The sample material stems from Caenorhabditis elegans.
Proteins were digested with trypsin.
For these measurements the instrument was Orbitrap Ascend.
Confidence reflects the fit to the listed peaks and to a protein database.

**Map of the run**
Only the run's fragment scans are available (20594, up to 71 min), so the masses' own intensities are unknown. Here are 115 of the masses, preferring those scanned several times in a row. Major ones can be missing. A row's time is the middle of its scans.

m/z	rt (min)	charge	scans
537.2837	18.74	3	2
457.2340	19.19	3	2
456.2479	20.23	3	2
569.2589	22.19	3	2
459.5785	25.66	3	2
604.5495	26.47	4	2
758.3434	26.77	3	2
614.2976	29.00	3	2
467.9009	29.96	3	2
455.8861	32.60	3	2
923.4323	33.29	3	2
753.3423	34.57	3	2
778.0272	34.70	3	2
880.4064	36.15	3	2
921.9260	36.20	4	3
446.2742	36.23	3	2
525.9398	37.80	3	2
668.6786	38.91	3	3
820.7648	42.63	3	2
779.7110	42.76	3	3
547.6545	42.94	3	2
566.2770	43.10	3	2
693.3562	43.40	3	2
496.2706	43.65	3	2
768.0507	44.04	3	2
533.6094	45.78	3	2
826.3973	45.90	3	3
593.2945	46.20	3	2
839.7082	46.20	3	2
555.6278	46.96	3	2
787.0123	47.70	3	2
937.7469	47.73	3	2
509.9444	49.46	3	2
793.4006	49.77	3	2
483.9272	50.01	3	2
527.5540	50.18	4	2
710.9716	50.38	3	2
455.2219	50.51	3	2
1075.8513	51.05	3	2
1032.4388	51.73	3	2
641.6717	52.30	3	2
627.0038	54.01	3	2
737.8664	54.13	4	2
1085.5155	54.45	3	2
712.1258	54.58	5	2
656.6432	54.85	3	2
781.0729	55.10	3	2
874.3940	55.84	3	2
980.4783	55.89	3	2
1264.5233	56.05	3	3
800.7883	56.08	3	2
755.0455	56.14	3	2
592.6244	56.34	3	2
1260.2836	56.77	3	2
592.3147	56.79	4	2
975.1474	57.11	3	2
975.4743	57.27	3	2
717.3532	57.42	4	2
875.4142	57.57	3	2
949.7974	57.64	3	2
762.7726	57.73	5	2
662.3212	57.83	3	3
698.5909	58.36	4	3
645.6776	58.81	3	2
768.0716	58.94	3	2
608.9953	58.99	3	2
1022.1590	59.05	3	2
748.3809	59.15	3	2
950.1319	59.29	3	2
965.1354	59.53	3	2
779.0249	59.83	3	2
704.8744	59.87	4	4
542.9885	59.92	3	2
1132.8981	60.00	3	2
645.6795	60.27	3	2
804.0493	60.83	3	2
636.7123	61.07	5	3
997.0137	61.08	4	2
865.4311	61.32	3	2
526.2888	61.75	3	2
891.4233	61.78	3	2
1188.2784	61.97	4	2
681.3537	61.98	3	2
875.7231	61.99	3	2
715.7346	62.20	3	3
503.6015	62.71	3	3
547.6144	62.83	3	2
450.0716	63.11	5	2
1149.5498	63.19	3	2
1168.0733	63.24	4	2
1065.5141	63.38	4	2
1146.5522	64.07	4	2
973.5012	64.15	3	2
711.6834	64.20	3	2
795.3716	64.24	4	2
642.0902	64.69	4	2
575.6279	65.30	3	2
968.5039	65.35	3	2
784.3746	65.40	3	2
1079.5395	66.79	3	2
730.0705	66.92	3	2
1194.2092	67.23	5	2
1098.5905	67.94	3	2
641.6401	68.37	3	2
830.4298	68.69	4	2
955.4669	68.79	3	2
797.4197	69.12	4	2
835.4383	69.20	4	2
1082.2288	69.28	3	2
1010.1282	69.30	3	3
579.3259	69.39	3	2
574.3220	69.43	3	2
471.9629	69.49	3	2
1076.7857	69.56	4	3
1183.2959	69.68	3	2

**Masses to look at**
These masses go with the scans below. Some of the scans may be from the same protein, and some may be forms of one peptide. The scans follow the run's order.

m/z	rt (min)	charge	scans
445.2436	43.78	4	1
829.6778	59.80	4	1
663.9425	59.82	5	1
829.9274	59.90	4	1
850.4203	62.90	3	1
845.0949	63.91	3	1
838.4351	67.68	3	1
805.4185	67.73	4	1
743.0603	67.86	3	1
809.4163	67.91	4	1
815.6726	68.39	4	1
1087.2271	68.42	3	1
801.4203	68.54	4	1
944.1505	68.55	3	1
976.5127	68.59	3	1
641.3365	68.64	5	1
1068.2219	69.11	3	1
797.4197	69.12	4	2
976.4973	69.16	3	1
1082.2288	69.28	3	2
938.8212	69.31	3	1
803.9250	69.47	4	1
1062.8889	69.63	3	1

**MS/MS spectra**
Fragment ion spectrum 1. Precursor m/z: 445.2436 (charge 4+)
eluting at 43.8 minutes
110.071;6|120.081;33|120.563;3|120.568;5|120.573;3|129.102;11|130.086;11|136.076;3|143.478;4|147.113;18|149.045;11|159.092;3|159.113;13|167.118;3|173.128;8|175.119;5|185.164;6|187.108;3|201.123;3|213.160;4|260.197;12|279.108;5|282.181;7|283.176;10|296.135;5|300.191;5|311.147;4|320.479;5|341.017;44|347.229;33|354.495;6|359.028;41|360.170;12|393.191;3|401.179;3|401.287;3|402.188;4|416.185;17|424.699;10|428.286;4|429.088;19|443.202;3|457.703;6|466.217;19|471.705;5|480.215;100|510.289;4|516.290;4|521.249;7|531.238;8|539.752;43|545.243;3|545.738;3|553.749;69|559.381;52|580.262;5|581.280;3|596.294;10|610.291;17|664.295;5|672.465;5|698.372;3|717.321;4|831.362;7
Fragment ions:
110.07 Imm-H
120.08 Imm-F
129.10 y1-H2O+
130.09 y1-NH3+
147.11 y1+
159.11 int(VS-CO)
173.13 int(SL-CO)
185.16 int(IV-CO)
187.11 int(VS)
201.12 int(SL)
213.16 int(IV)
260.20 y2+
282.18 int(IVS-H2O)
296.14 b2+
300.19 int(IVS)
320.48 b7+++
347.23 y3+
416.19 b6++
428.29 y4-H2O+
443.20 b3+
471.71 b7-NH3++
480.22 b7++
553.75 b8++
559.38 y5+
580.26 b4+
610.29 b9++
672.47 y6+
717.32 b5+
831.36 b6+
Plausible peptides:
#1 [Carbamidomethyl]-THFHHNQFIIVSLK - 0.35
#2 TH[Carbamidomethyl]FHHNQFIIVSLK - 0.35
Positional isomers that this scan does not fully resolve.
From: Mitotic chromosome and X-chromosome-associated protein mix-1 (mix-1, Q09591), if the peptide is right

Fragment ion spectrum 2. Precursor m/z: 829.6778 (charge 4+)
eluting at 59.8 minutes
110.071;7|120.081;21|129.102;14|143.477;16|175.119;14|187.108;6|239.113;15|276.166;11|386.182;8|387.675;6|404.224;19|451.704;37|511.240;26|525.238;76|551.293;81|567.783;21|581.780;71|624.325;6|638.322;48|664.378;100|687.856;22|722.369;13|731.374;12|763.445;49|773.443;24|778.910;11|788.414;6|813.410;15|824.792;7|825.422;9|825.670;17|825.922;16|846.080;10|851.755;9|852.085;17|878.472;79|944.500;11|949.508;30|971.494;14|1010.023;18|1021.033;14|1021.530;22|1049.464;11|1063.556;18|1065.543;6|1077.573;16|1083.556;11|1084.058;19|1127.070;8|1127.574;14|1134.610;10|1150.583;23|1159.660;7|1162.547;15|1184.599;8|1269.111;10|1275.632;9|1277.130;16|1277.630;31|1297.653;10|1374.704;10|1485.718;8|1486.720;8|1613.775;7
Fragment ions:
110.07 Imm-H
120.08 Imm-F
175.12 y1+
187.11 int(VS)
239.11 b2+
276.17 y2+
386.18 b3+
387.68 b6++
404.22 y3+
451.70 b7++
525.24 b8++
551.29 y4+
581.78 b9++
638.32 b10++
664.38 y5+
687.86 b11++
722.37 b12-H2O++
731.37 b12++
763.45 y6+
778.91 b13-H2O++
813.41 b21+++
825.42 precursor-NH3++++
825.67 precursor-NH3++++ isotope
825.92 precursor-NH3++++ 2nd isotope
851.76 b22+++
852.09 b22+++ isotope
878.47 y7+
944.50 b16++
949.51 y8+
971.49 y17++
1010.02 b17++
1021.03 y18++
1021.53 y18++ isotope
1049.46 b8+
1063.56 y9+
1077.57 y19++
1083.56 b18++
1084.06 b18++ isotope
1127.07 b19++
1127.57 b19++ isotope
1150.58 y10+
1162.55 b9+
1275.63 b10+
1277.13 b22++
1277.63 b22++ isotope
1297.65 y11+
1374.70 b11+
1485.72 y13+
1486.72 y13+ isotope
1613.78 y14+
Plausible peptides:
#1 THFHHNQFIIVSLKQGMFSNADVLFQTR - 0.99
From: Mitotic chromosome and X-chromosome-associated protein mix-1 (mix-1, Q09591)

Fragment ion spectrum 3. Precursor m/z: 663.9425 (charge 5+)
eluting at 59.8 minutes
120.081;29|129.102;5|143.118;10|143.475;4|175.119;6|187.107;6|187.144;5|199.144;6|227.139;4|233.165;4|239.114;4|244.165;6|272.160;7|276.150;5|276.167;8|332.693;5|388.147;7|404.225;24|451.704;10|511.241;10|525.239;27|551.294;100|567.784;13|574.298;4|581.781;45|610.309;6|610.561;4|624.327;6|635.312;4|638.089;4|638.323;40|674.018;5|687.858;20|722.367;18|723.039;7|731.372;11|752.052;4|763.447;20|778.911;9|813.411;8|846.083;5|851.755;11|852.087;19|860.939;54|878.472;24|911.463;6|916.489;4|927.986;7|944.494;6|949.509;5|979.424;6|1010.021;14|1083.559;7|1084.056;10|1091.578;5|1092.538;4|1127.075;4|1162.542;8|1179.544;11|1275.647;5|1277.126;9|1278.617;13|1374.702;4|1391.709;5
Same neutral mass as scan 2, in a different charge state and at about the same time. Shared peaks include scan 2's b22+++, y1+, y2+, y3+, y4+, y6+, y7+ and y8+.
Fragment ions:
120.08 Imm-F
175.12 y1+
187.11 int(VS)
239.11 b2+
276.15 y4++
276.17 y2+
332.69 y5++
388.15 int(SNAD)
404.23 y3+
451.70 b7++
525.24 b8++
551.29 y4+
581.78 b9++
638.32 b10++
687.86 b11++
722.37 b12-H2O++
731.37 b12++
763.45 y6+
778.91 b13-H2O++
813.41 b21+++
851.76 b22+++
852.09 b22+++ isotope
878.47 y7+
927.99 y16++
944.49 b16++
949.51 y8+
1010.02 b17++
1083.56 b18++
1084.06 b18++ isotope
1127.08 b19++
1275.65 b10+
1277.13 b22++
1374.70 b11+
Plausible peptides:
#1 THFHHNQFIIVSLKQGMFSNADVLFQTR - 0.99
From: Mitotic chromosome and X-chromosome-associated protein mix-1 (mix-1, Q09591)

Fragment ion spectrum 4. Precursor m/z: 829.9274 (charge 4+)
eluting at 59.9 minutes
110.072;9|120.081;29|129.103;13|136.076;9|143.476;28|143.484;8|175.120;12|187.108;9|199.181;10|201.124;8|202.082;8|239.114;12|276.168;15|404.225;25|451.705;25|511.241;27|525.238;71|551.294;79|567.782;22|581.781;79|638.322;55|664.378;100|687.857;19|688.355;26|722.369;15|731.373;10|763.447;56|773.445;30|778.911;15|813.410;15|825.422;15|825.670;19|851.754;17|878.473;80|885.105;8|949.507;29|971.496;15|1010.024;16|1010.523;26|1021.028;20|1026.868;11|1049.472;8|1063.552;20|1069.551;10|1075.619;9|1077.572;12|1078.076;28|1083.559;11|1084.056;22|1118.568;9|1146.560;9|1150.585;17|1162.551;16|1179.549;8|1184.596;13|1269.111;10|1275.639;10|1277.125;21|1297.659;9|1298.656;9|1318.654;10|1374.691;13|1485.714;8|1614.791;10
Fragment ions:
110.07 Imm-H
120.08 Imm-F
175.12 y1+
187.11 int(VS)
201.12 int(SL)
202.08 int(SN)
239.11 b2+
276.17 y2+
404.23 y3+
451.71 b7++
525.24 b8++
551.29 y4+
581.78 b9++
638.32 b10++
664.38 y5+
687.86 b11++
688.36 b11++ isotope
722.37 b12-H2O++
731.37 b12++
763.45 y6+
778.91 b13-H2O++
813.41 b21+++
825.42 precursor-NH3++++
825.67 precursor-NH3++++ isotope
851.75 b22+++
878.47 y7+
949.51 y8+
971.50 y17++
1010.02 b17++
1010.52 b17++ isotope
1021.03 y18++
1049.47 b8+
1063.55 y9+
1077.57 y19++
1078.08 y19++ isotope
1083.56 b18++
1084.06 b18++ isotope
1118.57 b19-NH3++
1150.59 y10+
1162.55 b9+
1275.64 b10+
1277.13 b22++
1297.66 y11+
1298.66 y11+ isotope
1485.71 y13+
Plausible peptides:
#1 THFHHNQFIIVSLKQGMFSNADVLFQTR isolated at M+1 - 0.99
From: Mitotic chromosome and X-chromosome-associated protein mix-1 (mix-1, Q09591)

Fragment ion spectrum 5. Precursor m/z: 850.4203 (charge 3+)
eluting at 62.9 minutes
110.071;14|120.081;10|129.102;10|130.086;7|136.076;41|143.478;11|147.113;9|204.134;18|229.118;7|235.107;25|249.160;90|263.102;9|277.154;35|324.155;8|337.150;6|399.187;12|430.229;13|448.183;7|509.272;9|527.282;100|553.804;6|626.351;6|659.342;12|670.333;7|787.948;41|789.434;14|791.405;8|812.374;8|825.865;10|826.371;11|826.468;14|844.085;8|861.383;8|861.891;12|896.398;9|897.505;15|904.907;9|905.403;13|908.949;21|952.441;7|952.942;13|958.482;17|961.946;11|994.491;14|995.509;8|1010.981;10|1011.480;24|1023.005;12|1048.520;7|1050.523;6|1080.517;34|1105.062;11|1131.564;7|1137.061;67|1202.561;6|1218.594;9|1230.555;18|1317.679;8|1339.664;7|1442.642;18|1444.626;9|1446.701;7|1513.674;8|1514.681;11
Fragment ions:
110.07 Imm-H
129.10 y1-H2O+
130.09 y1-NH3+
136.08 Imm-Y
147.11 y1+
249.16 a2+
277.15 b2+
908.95 y17++
958.48 y18++
1023.01 y19++
1048.52 y20-CH4SO++
1080.52 y20++
1105.06 y21-CH4SO++
1131.56 y10+
1137.06 y21++
1218.59 b11+
1446.70 y13+
Plausible peptides:
#1 YILDEVDAALDLSHTANIGM[Oxidation]MIK - 0.55
#2 YILDEVDAALDLSHTANIGMM[Oxidation]IK - 0.35
Positional isomers that this scan does not fully resolve.
From: Mitotic chromosome and X-chromosome-associated protein mix-1 (mix-1, Q09591)

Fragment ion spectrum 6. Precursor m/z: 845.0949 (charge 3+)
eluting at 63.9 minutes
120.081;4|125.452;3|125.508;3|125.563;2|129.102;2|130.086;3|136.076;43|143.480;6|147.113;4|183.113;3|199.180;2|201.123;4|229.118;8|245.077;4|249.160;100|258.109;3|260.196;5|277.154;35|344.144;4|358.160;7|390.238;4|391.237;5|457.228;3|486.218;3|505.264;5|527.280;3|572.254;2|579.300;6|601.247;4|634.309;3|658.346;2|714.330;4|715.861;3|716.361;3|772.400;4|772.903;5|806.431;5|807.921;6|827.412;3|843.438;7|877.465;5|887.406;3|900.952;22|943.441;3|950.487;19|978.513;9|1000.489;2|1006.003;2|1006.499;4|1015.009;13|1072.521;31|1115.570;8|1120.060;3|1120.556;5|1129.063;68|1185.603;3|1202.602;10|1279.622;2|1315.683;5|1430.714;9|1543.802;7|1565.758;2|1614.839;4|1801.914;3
Fragment ions:
129.10 y1-H2O+
130.09 y1-NH3+
136.08 Imm-Y
147.11 y1+
183.11 int(LS-H2O)
201.12 int(LS)
229.12 int(LD)
245.08 int(DE)
249.16 a2+
258.11 int(DAA)
260.20 y2+
277.15 b2+
344.14 int(DEV)
358.16 int(LDE)
390.24 b3+
391.24 y3+
457.23 int(LDEV)
505.26 b4+
579.30 y5+
634.31 b5+
658.35 y12++
715.86 y13++
716.36 y13++ isotope
772.40 y14++
772.90 y14++ isotope
806.43 y7+
807.92 y15++
843.44 y16++
877.47 y8+
900.95 y17++
950.49 y18++
978.51 y9+
1006.00 y19-H2O++
1006.50 b19++
1015.01 y19++
1072.52 y20++
1115.57 y10+
1120.06 y21-H2O++
1120.56 y21-NH3++
1129.06 y21++
1185.60 y22++
1202.60 y11+
1315.68 y12+
1430.71 y13+
1543.80 y14+
1614.84 y15+
Plausible peptides:
#1 YILDEVDAALDLSHTANIGMMIK - 0.99
From: Mitotic chromosome and X-chromosome-associated protein mix-1 (mix-1, Q09591)

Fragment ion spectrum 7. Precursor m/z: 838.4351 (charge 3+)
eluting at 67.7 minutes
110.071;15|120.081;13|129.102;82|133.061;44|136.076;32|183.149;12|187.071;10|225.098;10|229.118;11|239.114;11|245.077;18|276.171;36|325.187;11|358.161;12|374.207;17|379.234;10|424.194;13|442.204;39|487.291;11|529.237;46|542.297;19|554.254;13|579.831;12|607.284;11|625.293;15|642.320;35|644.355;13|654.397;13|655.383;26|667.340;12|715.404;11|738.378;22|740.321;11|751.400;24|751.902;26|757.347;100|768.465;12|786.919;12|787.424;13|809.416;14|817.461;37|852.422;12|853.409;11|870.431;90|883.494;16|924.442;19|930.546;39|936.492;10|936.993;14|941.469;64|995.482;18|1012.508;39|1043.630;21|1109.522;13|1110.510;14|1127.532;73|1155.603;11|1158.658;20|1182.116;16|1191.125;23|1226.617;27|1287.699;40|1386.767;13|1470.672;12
Fragment ions:
110.07 Imm-H
120.08 Imm-F
133.06 y1+
136.08 Imm-Y
187.07 y2-NH3+
225.10 int(SH)
229.12 int(LD)
239.11 int(HT)
245.08 int(DE)
276.17 b2+
358.16 int(LDE)
374.21 int(PLY)
379.23 int(PAPL)
424.19 y4-H2O+
442.20 y4+
487.29 int(PLYI)
529.24 y5+
542.30 int(PAPLY)
579.83 b10++
625.29 y6-NH3+
642.32 y6+
644.36 b11++
654.40 b6+
655.38 int(PAPLYI)
715.40 int(PLYILD)
740.32 y7-NH3+
751.40 b13++
751.90 b13++ isotope
757.35 y7+
786.92 b14++
787.42 b14++ isotope
817.46 b7+
852.42 y8-H2O+
853.41 y8-NH3+
870.43 y8+
924.44 y9-NH3+
930.55 b8+
936.49 b17++
936.99 b17++ isotope
941.47 y9+
995.48 y10-NH3+
1012.51 y10+
1043.63 b9+
1109.52 y11-H2O+
1110.51 y11-NH3+
1127.53 y11+
1155.60 b21++
1158.66 b10+
1182.12 b22-H2O++
1191.13 b22++
1287.70 b11+
1386.77 b12+
1470.67 y14+
Plausible peptides:
#1 FKPAPLYILDEVDAALDLSHTAN - 0.98
From: Mitotic chromosome and X-chromosome-associated protein mix-1 (mix-1, Q09591)

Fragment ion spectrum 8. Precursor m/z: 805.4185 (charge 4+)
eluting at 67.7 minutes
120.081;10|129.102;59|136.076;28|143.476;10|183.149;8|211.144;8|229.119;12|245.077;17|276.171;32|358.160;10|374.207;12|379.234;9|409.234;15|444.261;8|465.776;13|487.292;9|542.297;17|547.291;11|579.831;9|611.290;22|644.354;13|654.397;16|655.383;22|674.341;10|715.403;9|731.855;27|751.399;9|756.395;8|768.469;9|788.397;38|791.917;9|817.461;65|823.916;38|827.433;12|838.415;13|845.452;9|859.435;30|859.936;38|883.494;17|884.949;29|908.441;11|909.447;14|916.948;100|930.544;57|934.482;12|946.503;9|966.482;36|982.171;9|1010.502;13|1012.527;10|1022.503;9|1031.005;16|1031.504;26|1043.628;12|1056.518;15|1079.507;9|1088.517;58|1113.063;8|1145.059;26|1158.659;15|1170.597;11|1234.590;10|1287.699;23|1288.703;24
Relative to scan 7, the neutral mass is about 705.36 Da heavier. Recurring here: that scan's b7+, b8+, b9+, b10+, b10++, b11+, b11++ and b13++. Moved by the same mass: scan 7's y1+ to 838.42 (y7+ here), y5+ to 1234.59 (y11+ here).
Fragment ions:
120.08 Imm-F
129.10 y1-H2O+
136.08 Imm-Y
183.15 int(PL-CO)
211.14 int(PL)
229.12 int(LD)
245.08 int(DE)
276.17 b2+
358.16 int(LDE)
374.21 int(PLY)
379.23 int(PAPL)
409.23 b7++
444.26 b4+
465.78 b8++
487.29 int(PLYI)
542.30 int(PAPLY)
547.29 y5-CH4SO+
579.83 b10++
611.29 y5+
644.35 b11++
654.40 b6+
655.38 int(PAPLYI)
674.34 y12++
715.40 int(PLYILD)
731.86 y13++
751.40 b13++
756.40 y14-CH4SO++
788.40 y14++
791.92 y15-CH4SO++
817.46 b7+
823.92 y15++
827.43 y16-CH4SO++
838.42 y7+
845.45 y8-CH4SO+
859.44 y16++
859.94 y16++ isotope
884.95 y17-CH4SO++
908.44 y17-NH3++
909.45 y8+
916.95 y17++
930.54 b8+
934.48 y18-CH4SO++
946.50 y9-CH4SO+
966.48 y18++
1010.50 y9+
1031.01 y19++
1031.50 y19++ isotope
1043.63 b9+
1056.52 y20-CH4SO++
1079.51 y20-H2O++
1088.52 y20++
1113.06 y21-CH4SO++
1145.06 y21++
1158.66 b10+
1170.60 y11-CH4SO+
1234.59 y11+
1287.70 b11+
1288.70 b11+ isotope
Plausible peptides:
#1 FKPAPLYILDEVDAALDLSHTANIGM[Oxidation]M[Oxidation]IK - 0.99
From: Mitotic chromosome and X-chromosome-associated protein mix-1 (mix-1, Q09591)

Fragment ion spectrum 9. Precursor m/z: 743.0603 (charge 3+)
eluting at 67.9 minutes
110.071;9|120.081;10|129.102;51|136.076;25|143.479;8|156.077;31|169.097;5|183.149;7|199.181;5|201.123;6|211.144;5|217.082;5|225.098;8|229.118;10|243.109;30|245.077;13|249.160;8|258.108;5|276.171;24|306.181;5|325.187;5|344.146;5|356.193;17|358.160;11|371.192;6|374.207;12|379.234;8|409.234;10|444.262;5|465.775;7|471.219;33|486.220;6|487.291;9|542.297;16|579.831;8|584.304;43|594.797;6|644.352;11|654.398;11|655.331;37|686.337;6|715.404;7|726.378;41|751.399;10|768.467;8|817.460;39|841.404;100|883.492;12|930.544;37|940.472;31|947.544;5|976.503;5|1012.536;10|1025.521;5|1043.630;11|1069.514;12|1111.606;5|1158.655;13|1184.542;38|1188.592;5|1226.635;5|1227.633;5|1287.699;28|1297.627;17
Relative to scan 7, this peptide measures about 286.12 Da lighter. Recurring here: scan 7's b7+, b8+, b9+, b10+, b10++, b11+, b11++ and b13++. Shifted by that mass: that scan's y4+ to 156.08 (y1+ here), y5+ to 243.11 (y2+ here), y6+ to 356.19 (y3+ here), y7+ to 471.22 (y4+ here), y8+ to 584.30 (y5+ here).
Fragment ions:
110.07 Imm-H
120.08 Imm-F
136.08 Imm-Y
156.08 y1+
169.10 int(PA)
183.15 int(PL-CO)
201.12 int(LS)
211.14 int(PL)
217.08 int(DE-CO)
225.10 y2-H2O+
229.12 int(LD)
243.11 y2+
245.08 int(DE)
258.11 int(DAA)
276.17 b2+
344.15 int(DEV)
356.19 y3+
358.16 int(LDE)
371.19 int(DAAL)
374.21 int(PLY)
379.23 int(PAPL)
409.23 b7++
444.26 b4+
465.78 b8++
471.22 y4+
487.29 int(PLYI)
542.30 int(PAPLY)
579.83 b10++
584.30 y5+
644.35 b11++
654.40 b6+
715.40 int(PLYILD)
726.38 y7+
751.40 b13++
817.46 b7+
841.40 y8+
930.54 b8+
940.47 y9+
976.50 y18++
1043.63 b9+
1069.51 y10+
1158.66 b10+
1184.54 y11+
1287.70 b11+
1297.63 y12+
Plausible peptides:
#1 FKPAPLYILDEVDAALDLSH - 0.99
From: Mitotic chromosome and X-chromosome-associated protein mix-1 (mix-1, Q09591)

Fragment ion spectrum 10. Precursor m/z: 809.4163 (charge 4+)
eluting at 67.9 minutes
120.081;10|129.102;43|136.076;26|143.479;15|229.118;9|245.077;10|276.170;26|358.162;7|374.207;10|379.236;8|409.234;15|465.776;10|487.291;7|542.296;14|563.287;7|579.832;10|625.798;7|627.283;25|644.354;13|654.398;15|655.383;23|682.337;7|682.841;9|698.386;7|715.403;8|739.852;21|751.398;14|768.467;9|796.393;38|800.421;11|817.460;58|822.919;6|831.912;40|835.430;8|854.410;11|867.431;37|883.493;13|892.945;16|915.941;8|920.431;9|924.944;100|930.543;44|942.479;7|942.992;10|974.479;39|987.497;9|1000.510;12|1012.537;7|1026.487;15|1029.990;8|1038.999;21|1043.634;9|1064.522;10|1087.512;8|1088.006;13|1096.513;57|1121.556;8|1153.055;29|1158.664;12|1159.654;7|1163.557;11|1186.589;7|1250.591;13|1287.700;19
Compared with scan 8, the neutral mass is about 15.99 Da heavier. Shared peaks include that scan's b8+, b8++, b9+, b10+, b10++, b11+, b11++ and b13++. Shifted by that mass, divided by the ion's charge: that scan's y5+ to 627.28, y7+ to 854.41, y9+ to 1026.49, y11+ to 1250.59, y12++ to 682.34.
Fragment ions:
120.08 Imm-F
129.10 y1-H2O+
136.08 Imm-Y
229.12 int(LD)
245.08 int(DE)
276.17 b2+
358.16 int(LDE)
374.21 int(PLY)
379.24 int(PAPL)
409.23 b7++
465.78 b8++
487.29 int(PLYI)
542.30 int(PAPLY)
563.29 y5-CH4SO+
579.83 b10++
625.80 y11++
627.28 y5+
644.35 b11++
654.40 b6+
655.38 int(PAPLYI)
682.34 y12++
682.84 y12++ isotope
715.40 int(PLYILD)
739.85 y13++
751.40 b13++
796.39 y14++
817.46 b7+
831.91 y15++
835.43 y16-CH4SO++
854.41 y7+
867.43 y16++
892.95 y17-CH4SO++
915.94 y17-H2O++
924.94 y17++
930.54 b8+
942.48 y18-CH4SO++
974.48 y18++
1026.49 y9+
1029.99 y19-H2O++
1039.00 y19++
1043.63 b9+
1087.51 y20-H2O++
1088.01 y20-NH3++
1096.51 y20++
1153.06 y21++
1158.66 b10+
1163.56 y10+
1186.59 y11-CH4SO+
1250.59 y11+
1287.70 b11+
Plausible peptides:
#1 FKPAPLYILDEVDAALDLSHTANIGM[Dioxidation]M[Oxidation]IK - 0.85
From: Mitotic chromosome and X-chromosome-associated protein mix-1 (mix-1, Q09591)

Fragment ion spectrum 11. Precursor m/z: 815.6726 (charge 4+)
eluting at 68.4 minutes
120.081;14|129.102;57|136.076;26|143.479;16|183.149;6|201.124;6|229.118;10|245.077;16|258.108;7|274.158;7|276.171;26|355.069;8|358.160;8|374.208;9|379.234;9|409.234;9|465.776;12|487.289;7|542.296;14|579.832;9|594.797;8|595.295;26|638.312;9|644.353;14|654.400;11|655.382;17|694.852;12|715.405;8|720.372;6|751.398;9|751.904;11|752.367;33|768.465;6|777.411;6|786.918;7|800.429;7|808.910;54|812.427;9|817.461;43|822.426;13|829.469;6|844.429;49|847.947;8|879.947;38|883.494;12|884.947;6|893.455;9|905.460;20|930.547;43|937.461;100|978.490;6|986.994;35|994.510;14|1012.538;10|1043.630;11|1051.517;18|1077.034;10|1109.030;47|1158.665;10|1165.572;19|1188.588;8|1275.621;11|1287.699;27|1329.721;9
Against scan 8, the neutral mass is about 41.02 Da heavier. The peaks in common include that scan's b8+, b8++, b9+, b10+, b10++, b11+, b11++ and b13++. Shifted by that mass, divided by the ion's charge: that scan's y11+ to 1275.62, y12++ to 694.85, y13++ to 752.37, y14++ to 808.91, y15++ to 844.43.
Fragment ions:
120.08 Imm-F
129.10 y1-H2O+
136.08 Imm-Y
201.12 int(LS)
229.12 int(LD)
245.08 int(DE)
258.11 int(DAA)
276.17 b2+
358.16 int(LDE)
374.21 int(PLY)
379.23 int(PAPL)
409.23 b7++
465.78 b8++
487.29 int(PLYI)
542.30 int(PAPLY)
579.83 b10++
594.80 y10++
595.30 y5+
638.31 y11++
644.35 b11++
654.40 b6+
655.38 int(PAPLYI)
694.85 y12++
715.41 int(PLYILD)
720.37 y13-CH4SO++
751.40 b13++
751.90 b13++ isotope
752.37 y13++
786.92 b14++
800.43 b7-NH3+
808.91 y14++
812.43 y15-CH4SO++
817.46 b7+
822.43 y7+
844.43 y15++
847.95 y16-CH4SO++
879.95 y16++
893.46 y8+
905.46 y17-CH4SO++
930.55 b8+
937.46 y17++
978.49 y18-NH3++
986.99 y18++
994.51 y9+
1043.63 b9+
1051.52 y19++
1077.03 y20-CH4SO++
1109.03 y20++
1158.67 b10+
1165.57 y21++
1188.59 y10+
1275.62 y11+
1287.70 b11+
Plausible peptides:
#1 FKPAPLYILDEVDAALDLSH[Carbamidomethyl]TANIGMM[Oxidation]IK - 0.55
#2 FKPAPLYILDEVDAALDLSH[Carbamidomethyl]TANIGM[Oxidation]MIK - 0.35
Positional isomers that this scan does not fully resolve.
From: Mitotic chromosome and X-chromosome-associated protein mix-1 (mix-1, Q09591)

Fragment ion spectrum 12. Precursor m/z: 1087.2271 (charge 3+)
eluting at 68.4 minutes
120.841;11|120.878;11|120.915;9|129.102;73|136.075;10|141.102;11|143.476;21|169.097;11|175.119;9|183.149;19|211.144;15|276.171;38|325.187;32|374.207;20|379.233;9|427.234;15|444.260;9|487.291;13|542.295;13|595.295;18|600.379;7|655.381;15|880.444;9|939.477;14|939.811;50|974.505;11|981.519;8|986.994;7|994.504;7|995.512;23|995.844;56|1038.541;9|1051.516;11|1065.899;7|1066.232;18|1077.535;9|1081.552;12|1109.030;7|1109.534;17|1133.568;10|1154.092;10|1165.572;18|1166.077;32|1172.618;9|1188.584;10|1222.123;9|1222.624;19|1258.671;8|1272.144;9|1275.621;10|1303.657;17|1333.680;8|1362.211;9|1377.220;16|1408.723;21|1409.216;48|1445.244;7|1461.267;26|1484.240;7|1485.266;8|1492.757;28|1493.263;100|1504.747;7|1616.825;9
Fragment ions:
129.10 y1-H2O+
136.08 Imm-Y
276.17 b2+
374.21 int(PLY)
379.23 int(PAPL)
427.23 b4-NH3+
444.26 b4+
487.29 int(PLYI)
542.30 int(PAPLY)
595.30 y5+
600.38 int(PLYIL)
655.38 int(PAPLYI)
986.99 y18++
994.50 y9+
995.51 y27+++
995.84 y27+++ isotope
1051.52 y19++
1065.90 precursor-CH4SO+++
1066.23 precursor-CH4SO+++ isotope
1081.55 precursor-NH3+++
1109.03 y20++
1109.53 y20++ isotope
1133.57 y21-CH4SO++
1165.57 y21++
1166.08 y21++ isotope
1188.58 y10+
1222.12 y22++
1222.62 y22++ isotope
1275.62 y11+
1303.66 y23++
1408.72 y25++
1409.22 y25++ isotope
1484.24 y27-NH3++
1492.76 y27++
1616.83 y14+
Plausible peptides:
#1 FKPAPLYILDEVDAALDLSH[Carbamidomethyl]TANIGMM[Oxidation]IK - 0.20
#2 FKPAPLYILDEVDAALDLSH[Carbamidomethyl]TANIGM[Oxidation]MIK - 0.20
Positional isomers that this scan does not fully resolve.
From: Mitotic chromosome and X-chromosome-associated protein mix-1 (mix-1, Q09591), if the peptide is right

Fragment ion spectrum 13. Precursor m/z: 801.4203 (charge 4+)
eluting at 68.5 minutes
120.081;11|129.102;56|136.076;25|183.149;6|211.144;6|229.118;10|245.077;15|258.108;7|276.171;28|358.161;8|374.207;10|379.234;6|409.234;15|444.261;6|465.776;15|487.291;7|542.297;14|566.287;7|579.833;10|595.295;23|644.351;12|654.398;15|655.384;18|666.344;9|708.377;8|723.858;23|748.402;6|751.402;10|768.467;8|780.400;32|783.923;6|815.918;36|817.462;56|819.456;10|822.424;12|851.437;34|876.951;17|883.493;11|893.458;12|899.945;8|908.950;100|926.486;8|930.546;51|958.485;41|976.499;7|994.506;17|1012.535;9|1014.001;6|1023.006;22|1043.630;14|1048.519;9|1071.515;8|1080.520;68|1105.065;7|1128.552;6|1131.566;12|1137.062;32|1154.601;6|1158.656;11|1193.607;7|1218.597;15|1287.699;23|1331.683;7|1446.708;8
Compared with scan 8, the neutral mass is about 15.99 Da lighter. The peaks in common include scan 8's b8+, b8++, b9+, b10+, b10++, b11+, b11++ and b13++. Shifted by that mass: that scan's y5+ to 595.30, y7+ to 822.42, y8+ to 893.46, y9+ to 994.51, y11+ to 1218.60.
Fragment ions:
120.08 Imm-F
129.10 y1-H2O+
136.08 Imm-Y
183.15 int(PL-CO)
211.14 int(PL)
229.12 int(LD)
245.08 int(DE)
258.11 int(DAA)
276.17 b2+
358.16 int(LDE)
374.21 int(PLY)
379.23 int(PAPL)
409.23 b7++
444.26 b4+
465.78 b8++
487.29 int(PLYI)
542.30 int(PAPLY)
566.29 y10++
579.83 b10++
595.30 y5+
644.35 b11++
654.40 b6+
655.38 int(PAPLYI)
666.34 y12++
708.38 y6+
723.86 y13++
748.40 y14-CH4SO++
751.40 b13++
780.40 y14++
783.92 y15-CH4SO++
815.92 y15++
817.46 b7+
822.42 y7+
851.44 y16++
876.95 y17-CH4SO++
893.46 y8+
899.95 y17-H2O++
908.95 y17++
926.49 y18-CH4SO++
930.55 b8+
958.49 y18++
976.50 y27+++
994.51 y9+
1014.00 y19-H2O++
1023.01 y19++
1043.63 b9+
1048.52 y20-CH4SO++
1071.52 y20-H2O++
1080.52 y20++
1105.07 y21-CH4SO++
1128.55 y21-NH3++
1131.57 y10+
1137.06 y21++
1154.60 y11-CH4SO+
1158.66 b10+
1193.61 y22++
1218.60 y11+
1287.70 b11+
1331.68 y12+
1446.71 y13+
Plausible peptides:
#1 FKPAPLYILDEVDAALDLSHTANIGMM[Oxidation]IK - 0.55
#2 FKPAPLYILDEVDAALDLSHTANIGM[Oxidation]MIK - 0.40
Positional isomers that this scan does not fully resolve.
From: Mitotic chromosome and X-chromosome-associated protein mix-1 (mix-1, Q09591)

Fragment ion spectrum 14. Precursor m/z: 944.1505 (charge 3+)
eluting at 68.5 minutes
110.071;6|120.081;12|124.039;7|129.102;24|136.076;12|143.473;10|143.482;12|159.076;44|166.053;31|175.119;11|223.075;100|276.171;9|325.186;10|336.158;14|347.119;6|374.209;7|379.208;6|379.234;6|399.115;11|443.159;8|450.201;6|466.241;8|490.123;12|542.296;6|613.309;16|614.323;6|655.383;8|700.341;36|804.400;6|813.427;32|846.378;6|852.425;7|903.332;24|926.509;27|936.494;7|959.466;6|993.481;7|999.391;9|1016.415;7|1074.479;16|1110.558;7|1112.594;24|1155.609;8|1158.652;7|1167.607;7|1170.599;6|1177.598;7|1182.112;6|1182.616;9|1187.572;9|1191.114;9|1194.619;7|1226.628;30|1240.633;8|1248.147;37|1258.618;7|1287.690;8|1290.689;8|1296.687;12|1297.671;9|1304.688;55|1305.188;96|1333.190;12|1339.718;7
Against scan 8, the neutral mass is about 388.22 Da lighter. Shared peaks include that scan's b2+, b10+ and b11+. Moved by the same mass: that scan's y5+ to 223.08 (y2+ here), y7+ to 450.20 (y4+ here), y11+ to 846.38 (y8+ here).
Fragment ions:
110.07 Imm-H
120.08 Imm-F
136.08 Imm-Y
159.08 y2-CH4SO+
166.05 y1+
223.08 y2+
276.17 b2+
336.16 y3+
374.21 int(PLY)
379.23 int(PAPL)
450.20 y4+
542.30 int(PAPLY)
655.38 int(PAPLYI)
813.43 b15-H2O++
846.38 y8+
852.43 y24+++
936.49 b17++
959.47 y9+
1074.48 y10+
1155.61 b21++
1158.65 b10+
1182.11 b22-H2O++
1182.62 b22-NH3++
1187.57 y11+
1191.11 b22++
1194.62 y12-CH4SO+
1248.15 b23++
1258.62 y12+
1287.69 b11+
1304.69 b24++
1305.19 b24++ isotope
1333.19 b25++
Plausible peptides:
#1 FKPAPLYILDEVDAALDLSHTANIGM[Oxidation] - 0.99
From: Mitotic chromosome and X-chromosome-associated protein mix-1 (mix-1, Q09591)

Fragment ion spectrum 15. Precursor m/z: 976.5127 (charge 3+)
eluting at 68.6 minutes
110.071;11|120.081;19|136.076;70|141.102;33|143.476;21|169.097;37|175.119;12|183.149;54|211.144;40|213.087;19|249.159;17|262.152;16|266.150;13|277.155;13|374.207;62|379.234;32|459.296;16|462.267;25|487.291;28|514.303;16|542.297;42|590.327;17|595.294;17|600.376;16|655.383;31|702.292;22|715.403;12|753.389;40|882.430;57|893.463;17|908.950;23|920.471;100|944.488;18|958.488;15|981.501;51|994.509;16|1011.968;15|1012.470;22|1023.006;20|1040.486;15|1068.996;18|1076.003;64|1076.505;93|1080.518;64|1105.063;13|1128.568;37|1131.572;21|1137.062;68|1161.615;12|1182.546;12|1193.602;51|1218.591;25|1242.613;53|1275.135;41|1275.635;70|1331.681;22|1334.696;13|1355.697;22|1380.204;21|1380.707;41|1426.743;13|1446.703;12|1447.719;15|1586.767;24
Fragment ions:
110.07 Imm-H
136.08 Imm-Y
141.10 a2+
169.10 b2+
266.15 b3+
374.21 int(PLY)
379.23 b4+
487.29 int(PLYI)
514.30 a5+
542.30 b5+
595.29 y5+
600.38 int(PLYIL)
655.38 b6+
715.40 int(PLYILD)
893.46 y8+
908.95 y17++
920.47 y25+++
958.49 y18++
994.51 y9+
1023.01 y19++
1080.52 y20++
1105.06 y21-CH4SO++
1131.57 y10+
1137.06 y21++
1193.60 y22++
1218.59 y11+
1275.14 y23++
1275.64 y23++ isotope
1331.68 y12+
1380.20 y25++
1380.71 y25++ isotope
1446.70 y13+
1447.72 y13+ isotope
Plausible peptides:
#1 PAPLYILDEVDAALDLSHTANIGMM[Oxidation]IK - 0.50
#2 PAPLYILDEVDAALDLSHTANIGM[Oxidation]MIK - 0.40
Positional isomers that this scan does not fully resolve.
From: Mitotic chromosome and X-chromosome-associated protein mix-1 (mix-1, Q09591)

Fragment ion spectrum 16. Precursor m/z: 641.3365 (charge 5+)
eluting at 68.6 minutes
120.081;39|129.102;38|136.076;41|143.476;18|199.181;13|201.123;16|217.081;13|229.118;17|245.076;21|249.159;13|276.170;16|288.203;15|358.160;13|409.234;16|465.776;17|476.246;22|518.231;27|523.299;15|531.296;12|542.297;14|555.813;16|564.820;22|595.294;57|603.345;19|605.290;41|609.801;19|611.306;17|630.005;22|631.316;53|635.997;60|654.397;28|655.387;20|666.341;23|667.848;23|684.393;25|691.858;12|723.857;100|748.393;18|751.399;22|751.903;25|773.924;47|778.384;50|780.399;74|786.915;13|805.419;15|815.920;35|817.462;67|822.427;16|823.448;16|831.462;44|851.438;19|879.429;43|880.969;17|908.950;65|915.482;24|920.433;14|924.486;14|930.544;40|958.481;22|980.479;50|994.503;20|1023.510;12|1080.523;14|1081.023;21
Compared with scan 8, the neutral mass is about 16.00 Da lighter. The peaks in common include scan 8's b2+, b6+, b7+, b7++, b8+, b8++ and b13++. Shifted by that mass, divided by the ion's charge: scan 8's y5+ to 595.29, y7+ to 822.43, y9+ to 994.50, y12++ to 666.34, y13++ to 723.86.
Fragment ions:
120.08 Imm-F
129.10 y1-H2O+
136.08 Imm-Y
201.12 int(LS)
217.08 int(DE-CO)
229.12 int(LD)
245.08 int(DE)
276.17 b2+
358.16 int(LDE)
409.23 b7++
465.78 b8++
523.30 b5-H2O+
531.30 y5-CH4SO+
542.30 int(PAPLY)
595.29 y5+
609.80 y11++
654.40 b6+
666.34 y12++
691.86 y13-CH4SO++
723.86 y13++
751.40 b13++
751.90 b13++ isotope
780.40 y14++
786.92 b14++
815.92 y15++
817.46 b7+
822.43 y7+
851.44 y16++
908.95 y17++
930.54 b8+
958.48 y18++
994.50 y9+
1080.52 y20++
1081.02 y20++ isotope
Plausible peptides:
#1 FKPAPLYILDEVDAALDLSHTANIGMM[Oxidation]IK - 0.55
#2 FKPAPLYILDEVDAALDLSHTANIGM[Oxidation]MIK - 0.40
Positional isomers that this scan does not fully resolve.
From: Mitotic chromosome and X-chromosome-associated protein mix-1 (mix-1, Q09591)

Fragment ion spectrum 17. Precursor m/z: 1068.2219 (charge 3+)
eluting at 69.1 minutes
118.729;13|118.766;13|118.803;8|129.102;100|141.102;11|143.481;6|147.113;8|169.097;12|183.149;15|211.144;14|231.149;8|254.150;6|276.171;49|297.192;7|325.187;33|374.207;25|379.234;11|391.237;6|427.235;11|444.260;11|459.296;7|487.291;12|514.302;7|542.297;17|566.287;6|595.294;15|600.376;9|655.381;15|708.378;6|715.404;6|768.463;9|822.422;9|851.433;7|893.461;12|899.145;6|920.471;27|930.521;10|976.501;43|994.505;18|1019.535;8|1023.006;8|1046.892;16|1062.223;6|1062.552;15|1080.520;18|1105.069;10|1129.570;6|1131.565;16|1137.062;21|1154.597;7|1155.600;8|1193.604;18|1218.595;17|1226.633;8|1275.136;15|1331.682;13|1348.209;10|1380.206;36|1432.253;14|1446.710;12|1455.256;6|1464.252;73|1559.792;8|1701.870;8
Compared with scan 8, this peptide measures about 16.00 Da lighter. The peaks in common include scan 8's b2+ and b4+. Moved by the same mass: scan 8's y5+ to 595.29, y7+ to 822.42, y8+ to 893.46, y9+ to 994.51, y11+ to 1218.60.
Fragment ions:
129.10 y1-H2O+
141.10 int(PA-CO)
147.11 y1+
169.10 int(PA)
183.15 int(PL-CO)
211.14 int(PL)
276.17 b2+
297.19 int(KPA)
374.21 y3-NH3+
379.23 int(PAPL)
391.24 y3+
427.24 b4-NH3+
444.26 b4+
487.29 int(PLYI)
542.30 int(PAPLY)
566.29 y10++
595.29 y5+
600.38 int(PLYIL)
655.38 int(PAPLYI)
708.38 y6+
715.40 int(PLYILD)
822.42 y7+
851.43 y16++
893.46 y8+
976.50 y9-H2O+
994.51 y9+
1023.01 y19++
1046.89 precursor-CH4SO+++
1062.22 precursor-H2O+++
1062.55 precursor-NH3+++
1080.52 y20++
1105.07 y21-CH4SO++
1131.57 y10+
1137.06 y21++
1154.60 y11-CH4SO+
1155.60 b21++
1193.60 y22++
1218.60 y11+
1275.14 y23++
1331.68 y12+
1348.21 y25-CH4SO++
1380.21 y25++
1432.25 y27-CH4SO++
1446.71 y13+
1455.26 y27-H2O++
1464.25 y27++
1559.79 y14+
1701.87 y16+
Plausible peptides:
#1 FKPAPLYILDEVDAALDLSHTANIGM[Oxidation]MIK - 0.90
#2 FKPAPLYILDEVDAALDLSHTANIGMM[Oxidation]IK - 0.05
Positional isomers that this scan does not fully resolve.
From: Mitotic chromosome and X-chromosome-associated protein mix-1 (mix-1, Q09591)

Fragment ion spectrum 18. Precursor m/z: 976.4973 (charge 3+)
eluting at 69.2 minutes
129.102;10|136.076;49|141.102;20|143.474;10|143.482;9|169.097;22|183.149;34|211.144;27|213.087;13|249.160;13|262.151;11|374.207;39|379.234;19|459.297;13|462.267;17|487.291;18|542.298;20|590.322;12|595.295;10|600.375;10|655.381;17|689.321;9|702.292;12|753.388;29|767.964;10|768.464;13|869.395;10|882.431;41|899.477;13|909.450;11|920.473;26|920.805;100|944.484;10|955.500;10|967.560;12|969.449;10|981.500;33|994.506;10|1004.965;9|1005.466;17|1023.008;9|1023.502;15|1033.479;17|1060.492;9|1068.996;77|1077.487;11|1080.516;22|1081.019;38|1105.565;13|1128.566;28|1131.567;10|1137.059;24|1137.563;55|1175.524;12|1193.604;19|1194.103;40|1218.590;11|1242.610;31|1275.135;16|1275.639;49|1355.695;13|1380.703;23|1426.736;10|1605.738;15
Fragment ions:
129.10 y1-H2O+
136.08 Imm-Y
141.10 a2+
169.10 b2+
374.21 int(PLY)
379.23 b4+
487.29 int(PLYI)
542.30 b5+
595.30 y5+
600.38 int(PLYIL)
655.38 b6+
768.46 b7+
920.47 y25+++
994.51 y9+
1023.01 y19++
1023.50 y19++ isotope
1080.52 y20++
1081.02 y20++ isotope
1131.57 y10+
1137.06 y21++
1137.56 y21++ isotope
1193.60 y22++
1194.10 y22++ isotope
1218.59 y11+
1275.14 y23++
Plausible peptides:
#1 PAPLYILDEVDAALDLSHTANIGMM[Oxidation]IK - 0.45
#2 PAPLYILDEVDAALDLSHTANIGM[Oxidation]MIK - 0.40
Positional isomers that this scan does not fully resolve.
From: Mitotic chromosome and X-chromosome-associated protein mix-1 (mix-1, Q09591)

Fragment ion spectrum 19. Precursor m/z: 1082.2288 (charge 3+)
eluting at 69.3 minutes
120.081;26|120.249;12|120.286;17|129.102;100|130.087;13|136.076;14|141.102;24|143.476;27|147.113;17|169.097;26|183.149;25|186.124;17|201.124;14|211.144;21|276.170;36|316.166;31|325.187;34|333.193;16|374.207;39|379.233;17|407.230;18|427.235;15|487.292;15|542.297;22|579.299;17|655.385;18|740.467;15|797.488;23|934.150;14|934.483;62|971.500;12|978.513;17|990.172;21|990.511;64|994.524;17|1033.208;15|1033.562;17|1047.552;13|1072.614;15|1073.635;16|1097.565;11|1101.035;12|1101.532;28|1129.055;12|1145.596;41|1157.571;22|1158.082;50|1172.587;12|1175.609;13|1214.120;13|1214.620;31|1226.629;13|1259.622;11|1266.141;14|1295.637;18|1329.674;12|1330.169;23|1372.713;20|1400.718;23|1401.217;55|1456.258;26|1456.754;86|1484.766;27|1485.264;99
Fragment ions: no assignments
Plausible peptides: none found

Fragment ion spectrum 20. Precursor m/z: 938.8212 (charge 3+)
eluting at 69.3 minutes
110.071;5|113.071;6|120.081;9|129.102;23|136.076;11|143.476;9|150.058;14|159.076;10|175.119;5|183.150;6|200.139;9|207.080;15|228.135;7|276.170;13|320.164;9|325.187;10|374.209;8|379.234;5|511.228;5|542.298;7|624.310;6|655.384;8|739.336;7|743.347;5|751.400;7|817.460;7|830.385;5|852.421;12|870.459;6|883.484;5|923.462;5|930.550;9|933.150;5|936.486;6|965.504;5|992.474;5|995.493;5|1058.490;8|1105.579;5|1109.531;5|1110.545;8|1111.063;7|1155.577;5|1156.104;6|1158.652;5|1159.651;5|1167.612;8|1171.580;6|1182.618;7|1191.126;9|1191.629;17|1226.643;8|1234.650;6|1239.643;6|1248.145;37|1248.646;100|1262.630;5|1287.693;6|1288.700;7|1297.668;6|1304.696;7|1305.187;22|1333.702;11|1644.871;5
Compared with scan 14, this peptide measures about 15.99 Da lighter. Shared peaks include scan 14's b2+, b10+, b11+, b17++, b22++, b23++ and b24++. Shifted by that mass: that scan's y3+ to 320.16, y8+ to 830.39, y10+ to 1058.49, y11+ to 1171.58.
Fragment ions:
110.07 Imm-H
120.08 Imm-F
136.08 Imm-Y
150.06 y1+
207.08 y2+
276.17 b2+
320.16 y3+
374.21 int(PLY)
379.23 int(PAPL)
542.30 int(PAPLY)
655.38 int(PAPLYI)
743.35 y7+
751.40 b13++
817.46 b7+
830.39 y8+
870.46 b16-NH3++
930.55 b8+
933.15 precursor-NH3+++
936.49 b17++
1058.49 y10+
1158.65 b10+
1159.65 b10+ isotope
1171.58 y11+
1182.62 b22-NH3++
1191.13 b22++
1191.63 b22++ isotope
1239.64 b23-NH3++
1248.15 b23++
1248.65 b23++ isotope
1287.69 b11+
1288.70 b11+ isotope
1304.70 b24++
Plausible peptides:
#1 FKPAPLYILDEVDAALDLSHTANIGM - 0.99
From: Mitotic chromosome and X-chromosome-associated protein mix-1 (mix-1, Q09591)

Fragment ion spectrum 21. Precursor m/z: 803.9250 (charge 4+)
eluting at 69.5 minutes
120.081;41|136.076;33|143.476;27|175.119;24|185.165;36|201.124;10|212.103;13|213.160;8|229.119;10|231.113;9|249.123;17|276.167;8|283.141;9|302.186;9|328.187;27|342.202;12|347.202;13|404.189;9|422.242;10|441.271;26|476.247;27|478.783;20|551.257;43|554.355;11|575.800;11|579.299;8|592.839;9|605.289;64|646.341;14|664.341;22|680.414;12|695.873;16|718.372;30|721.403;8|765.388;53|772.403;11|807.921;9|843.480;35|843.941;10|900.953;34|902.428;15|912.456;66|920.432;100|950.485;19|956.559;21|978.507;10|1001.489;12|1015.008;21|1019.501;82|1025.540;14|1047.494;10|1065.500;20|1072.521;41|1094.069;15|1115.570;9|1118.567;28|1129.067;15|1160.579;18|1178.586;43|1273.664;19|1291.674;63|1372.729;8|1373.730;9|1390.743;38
Fragment ions:
120.08 Imm-F
136.08 Imm-Y
175.12 y1+
185.17 a2+
213.16 b2+
283.14 int(PNA)
328.19 b3+
342.20 int(IDL)
404.19 y3+
441.27 b4+
476.25 int(TLFN)
551.26 y4+
554.36 b5+
664.34 y5+
765.39 y6+
912.46 y7+
1025.54 y8+
1094.07 b19++
Plausible peptides:
#1 VIDLIVQELAQFYKEDPNALFTLFNDR isolated at M+1 - 0.85
From: Condensin complex subunit capg-1 (capg-1, G5EFJ4)

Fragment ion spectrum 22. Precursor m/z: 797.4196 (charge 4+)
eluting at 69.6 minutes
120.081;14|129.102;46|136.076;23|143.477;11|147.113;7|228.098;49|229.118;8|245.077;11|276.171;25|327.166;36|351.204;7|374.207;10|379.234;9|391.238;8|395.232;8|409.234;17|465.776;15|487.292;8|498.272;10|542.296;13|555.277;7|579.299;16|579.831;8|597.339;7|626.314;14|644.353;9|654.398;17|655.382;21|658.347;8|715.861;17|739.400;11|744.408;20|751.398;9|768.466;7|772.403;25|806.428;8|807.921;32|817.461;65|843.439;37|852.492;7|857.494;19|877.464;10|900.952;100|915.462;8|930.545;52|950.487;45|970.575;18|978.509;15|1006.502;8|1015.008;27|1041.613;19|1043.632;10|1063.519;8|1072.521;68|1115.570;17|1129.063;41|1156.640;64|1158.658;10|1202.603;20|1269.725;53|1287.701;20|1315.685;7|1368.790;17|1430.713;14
Relative to scan 17, the neutral mass is about 15.99 Da lighter. Recurring here: scan 17's b2+, y1+ and y3+. Shifted by that mass: that scan's y5+ to 579.30, y7+ to 806.43, y8+ to 877.46, y9+ to 978.51, y10+ to 1115.57.
Fragment ions:
120.08 Imm-F
129.10 y1-H2O+
136.08 Imm-Y
147.11 y1+
229.12 int(LD)
245.08 int(DE)
276.17 b2+
374.21 y3-NH3+
379.23 int(PAPL)
391.24 y3+
409.23 b7++
465.78 b8++
487.29 int(PLYI)
542.30 int(PAPLY)
579.30 y5+
579.83 b10++
644.35 b11++
654.40 b6+
655.38 int(PAPLYI)
658.35 y12++
715.86 y13++
751.40 b13++
772.40 y14++
806.43 y7+
807.92 y15++
817.46 b7+
843.44 y16++
877.46 y8+
900.95 y17++
930.55 b8+
950.49 y18++
978.51 y9+
1006.50 y19-NH3++
1015.01 y19++
1043.63 b9+
1063.52 y20-H2O++
1072.52 y20++
1115.57 y10+
1129.06 y21++
1158.66 b10+
1202.60 y11+
1287.70 b11+
1315.69 y12+
1430.71 y13+
Plausible peptides:
#1 FKPAPLYILDEVDAALDLSHTANIGMMIK - 0.99
From: Mitotic chromosome and X-chromosome-associated protein mix-1 (mix-1, Q09591)

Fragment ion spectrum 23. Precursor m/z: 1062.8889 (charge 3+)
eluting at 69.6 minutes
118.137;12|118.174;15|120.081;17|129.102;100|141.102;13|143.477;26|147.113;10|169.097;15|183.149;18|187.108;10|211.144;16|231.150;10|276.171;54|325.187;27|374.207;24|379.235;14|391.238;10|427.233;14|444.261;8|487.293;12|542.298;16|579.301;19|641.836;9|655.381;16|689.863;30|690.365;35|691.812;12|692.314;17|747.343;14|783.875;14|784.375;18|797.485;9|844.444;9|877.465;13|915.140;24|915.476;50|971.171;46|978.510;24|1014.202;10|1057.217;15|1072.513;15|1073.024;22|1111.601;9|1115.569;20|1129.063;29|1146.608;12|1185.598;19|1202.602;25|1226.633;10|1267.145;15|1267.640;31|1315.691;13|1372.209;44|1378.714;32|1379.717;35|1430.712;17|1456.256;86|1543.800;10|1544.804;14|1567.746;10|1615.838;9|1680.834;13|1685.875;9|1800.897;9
Same neutral mass as scan 22, in a different charge state and at about the same time. Shared peaks include that scan's y8+, y9+, y10+, y11+, y12+, y13+, y20++ and y21++.
Fragment ions:
120.08 Imm-F
129.10 y1-H2O+
147.11 y1+
276.17 b2+
374.21 y3-NH3+
379.24 int(PAPL)
391.24 y3+
427.23 b4-NH3+
444.26 b4+
487.29 int(PLYI)
542.30 int(PAPLY)
579.30 y5+
655.38 int(PAPLYI)
877.47 y8+
971.17 y27+++
978.51 y9+
1057.22 precursor-NH3+++
1072.51 y20++
1073.02 y20++ isotope
1115.57 y10+
1129.06 y21++
1146.61 b21-H2O++
1185.60 y22++
1202.60 y11+
1267.15 y23++
1267.64 y23++ isotope
1315.69 y12+
1372.21 y25++
1430.71 y13+
1456.26 y27++
1543.80 y14+
1544.80 y14+ isotope
1685.88 y16+
1800.90 y17+
Plausible peptides:
#1 FKPAPLYILDEVDAALDLSHTANIGMMIK - 0.99
From: Mitotic chromosome and X-chromosome-associated protein mix-1 (mix-1, Q09591)

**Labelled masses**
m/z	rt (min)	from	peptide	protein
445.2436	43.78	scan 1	[Carbamidomethyl]-THFHHNQFIIVSLK (only a guess)	mix-1, if the peptide is right
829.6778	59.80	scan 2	THFHHNQFIIVSLKQGMFSNADVLFQTR	mix-1
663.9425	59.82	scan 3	THFHHNQFIIVSLKQGMFSNADVLFQTR	mix-1
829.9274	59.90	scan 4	THFHHNQFIIVSLKQGMFSNADVLFQTR isolated at M+1	mix-1
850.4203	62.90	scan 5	YILDEVDAALDLSHTANIGM[Oxidation]MIK (site uncertain)	mix-1
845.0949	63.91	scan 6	YILDEVDAALDLSHTANIGMMIK	mix-1
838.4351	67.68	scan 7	FKPAPLYILDEVDAALDLSHTAN	mix-1
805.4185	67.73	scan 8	FKPAPLYILDEVDAALDLSHTANIGM[Oxidation]M[Oxidation]IK	mix-1
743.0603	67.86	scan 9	FKPAPLYILDEVDAALDLSH	mix-1
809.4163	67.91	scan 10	FKPAPLYILDEVDAALDLSHTANIGM[Dioxidation]M[Oxidation]IK	mix-1
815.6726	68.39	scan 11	FKPAPLYILDEVDAALDLSH[Carbamidomethyl]TANIGMM[Oxidation]IK (site uncertain)	mix-1
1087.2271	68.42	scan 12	FKPAPLYILDEVDAALDLSH[Carbamidomethyl]TANIGMM[Oxidation]IK (only a guess)	mix-1, if the peptide is right
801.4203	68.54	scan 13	FKPAPLYILDEVDAALDLSHTANIGMM[Oxidation]IK (site uncertain)	mix-1
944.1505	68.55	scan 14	FKPAPLYILDEVDAALDLSHTANIGM[Oxidation]	mix-1
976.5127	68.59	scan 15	PAPLYILDEVDAALDLSHTANIGMM[Oxidation]IK (site uncertain)	mix-1
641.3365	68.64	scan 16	FKPAPLYILDEVDAALDLSHTANIGMM[Oxidation]IK (site uncertain)	mix-1
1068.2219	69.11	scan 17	FKPAPLYILDEVDAALDLSHTANIGM[Oxidation]MIK (site uncertain)	mix-1
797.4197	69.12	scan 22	FKPAPLYILDEVDAALDLSHTANIGMMIK	mix-1
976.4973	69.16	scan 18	PAPLYILDEVDAALDLSHTANIGMM[Oxidation]IK (site uncertain)	mix-1
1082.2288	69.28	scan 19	unlabelled	-
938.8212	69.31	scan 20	FKPAPLYILDEVDAALDLSHTANIGM	mix-1
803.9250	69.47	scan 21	VIDLIVQELAQFYKEDPNALFTLFNDR isolated at M+1	capg-1
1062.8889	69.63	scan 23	FKPAPLYILDEVDAALDLSHTANIGMMIK	mix-1

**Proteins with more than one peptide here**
- Scans 2, 3, 4, 5, 6, 7, 8, 9, 10, 11, 13, 14, 15, 16, 17, 18, 20, 22 and 23: 7 peptides of Mitotic chromosome and X-chromosome-associated protein mix-1 (mix-1, Q09591). These scans cover residues 1119-1175 of its 1244 residues. Scans 1 and 12 may belong here too.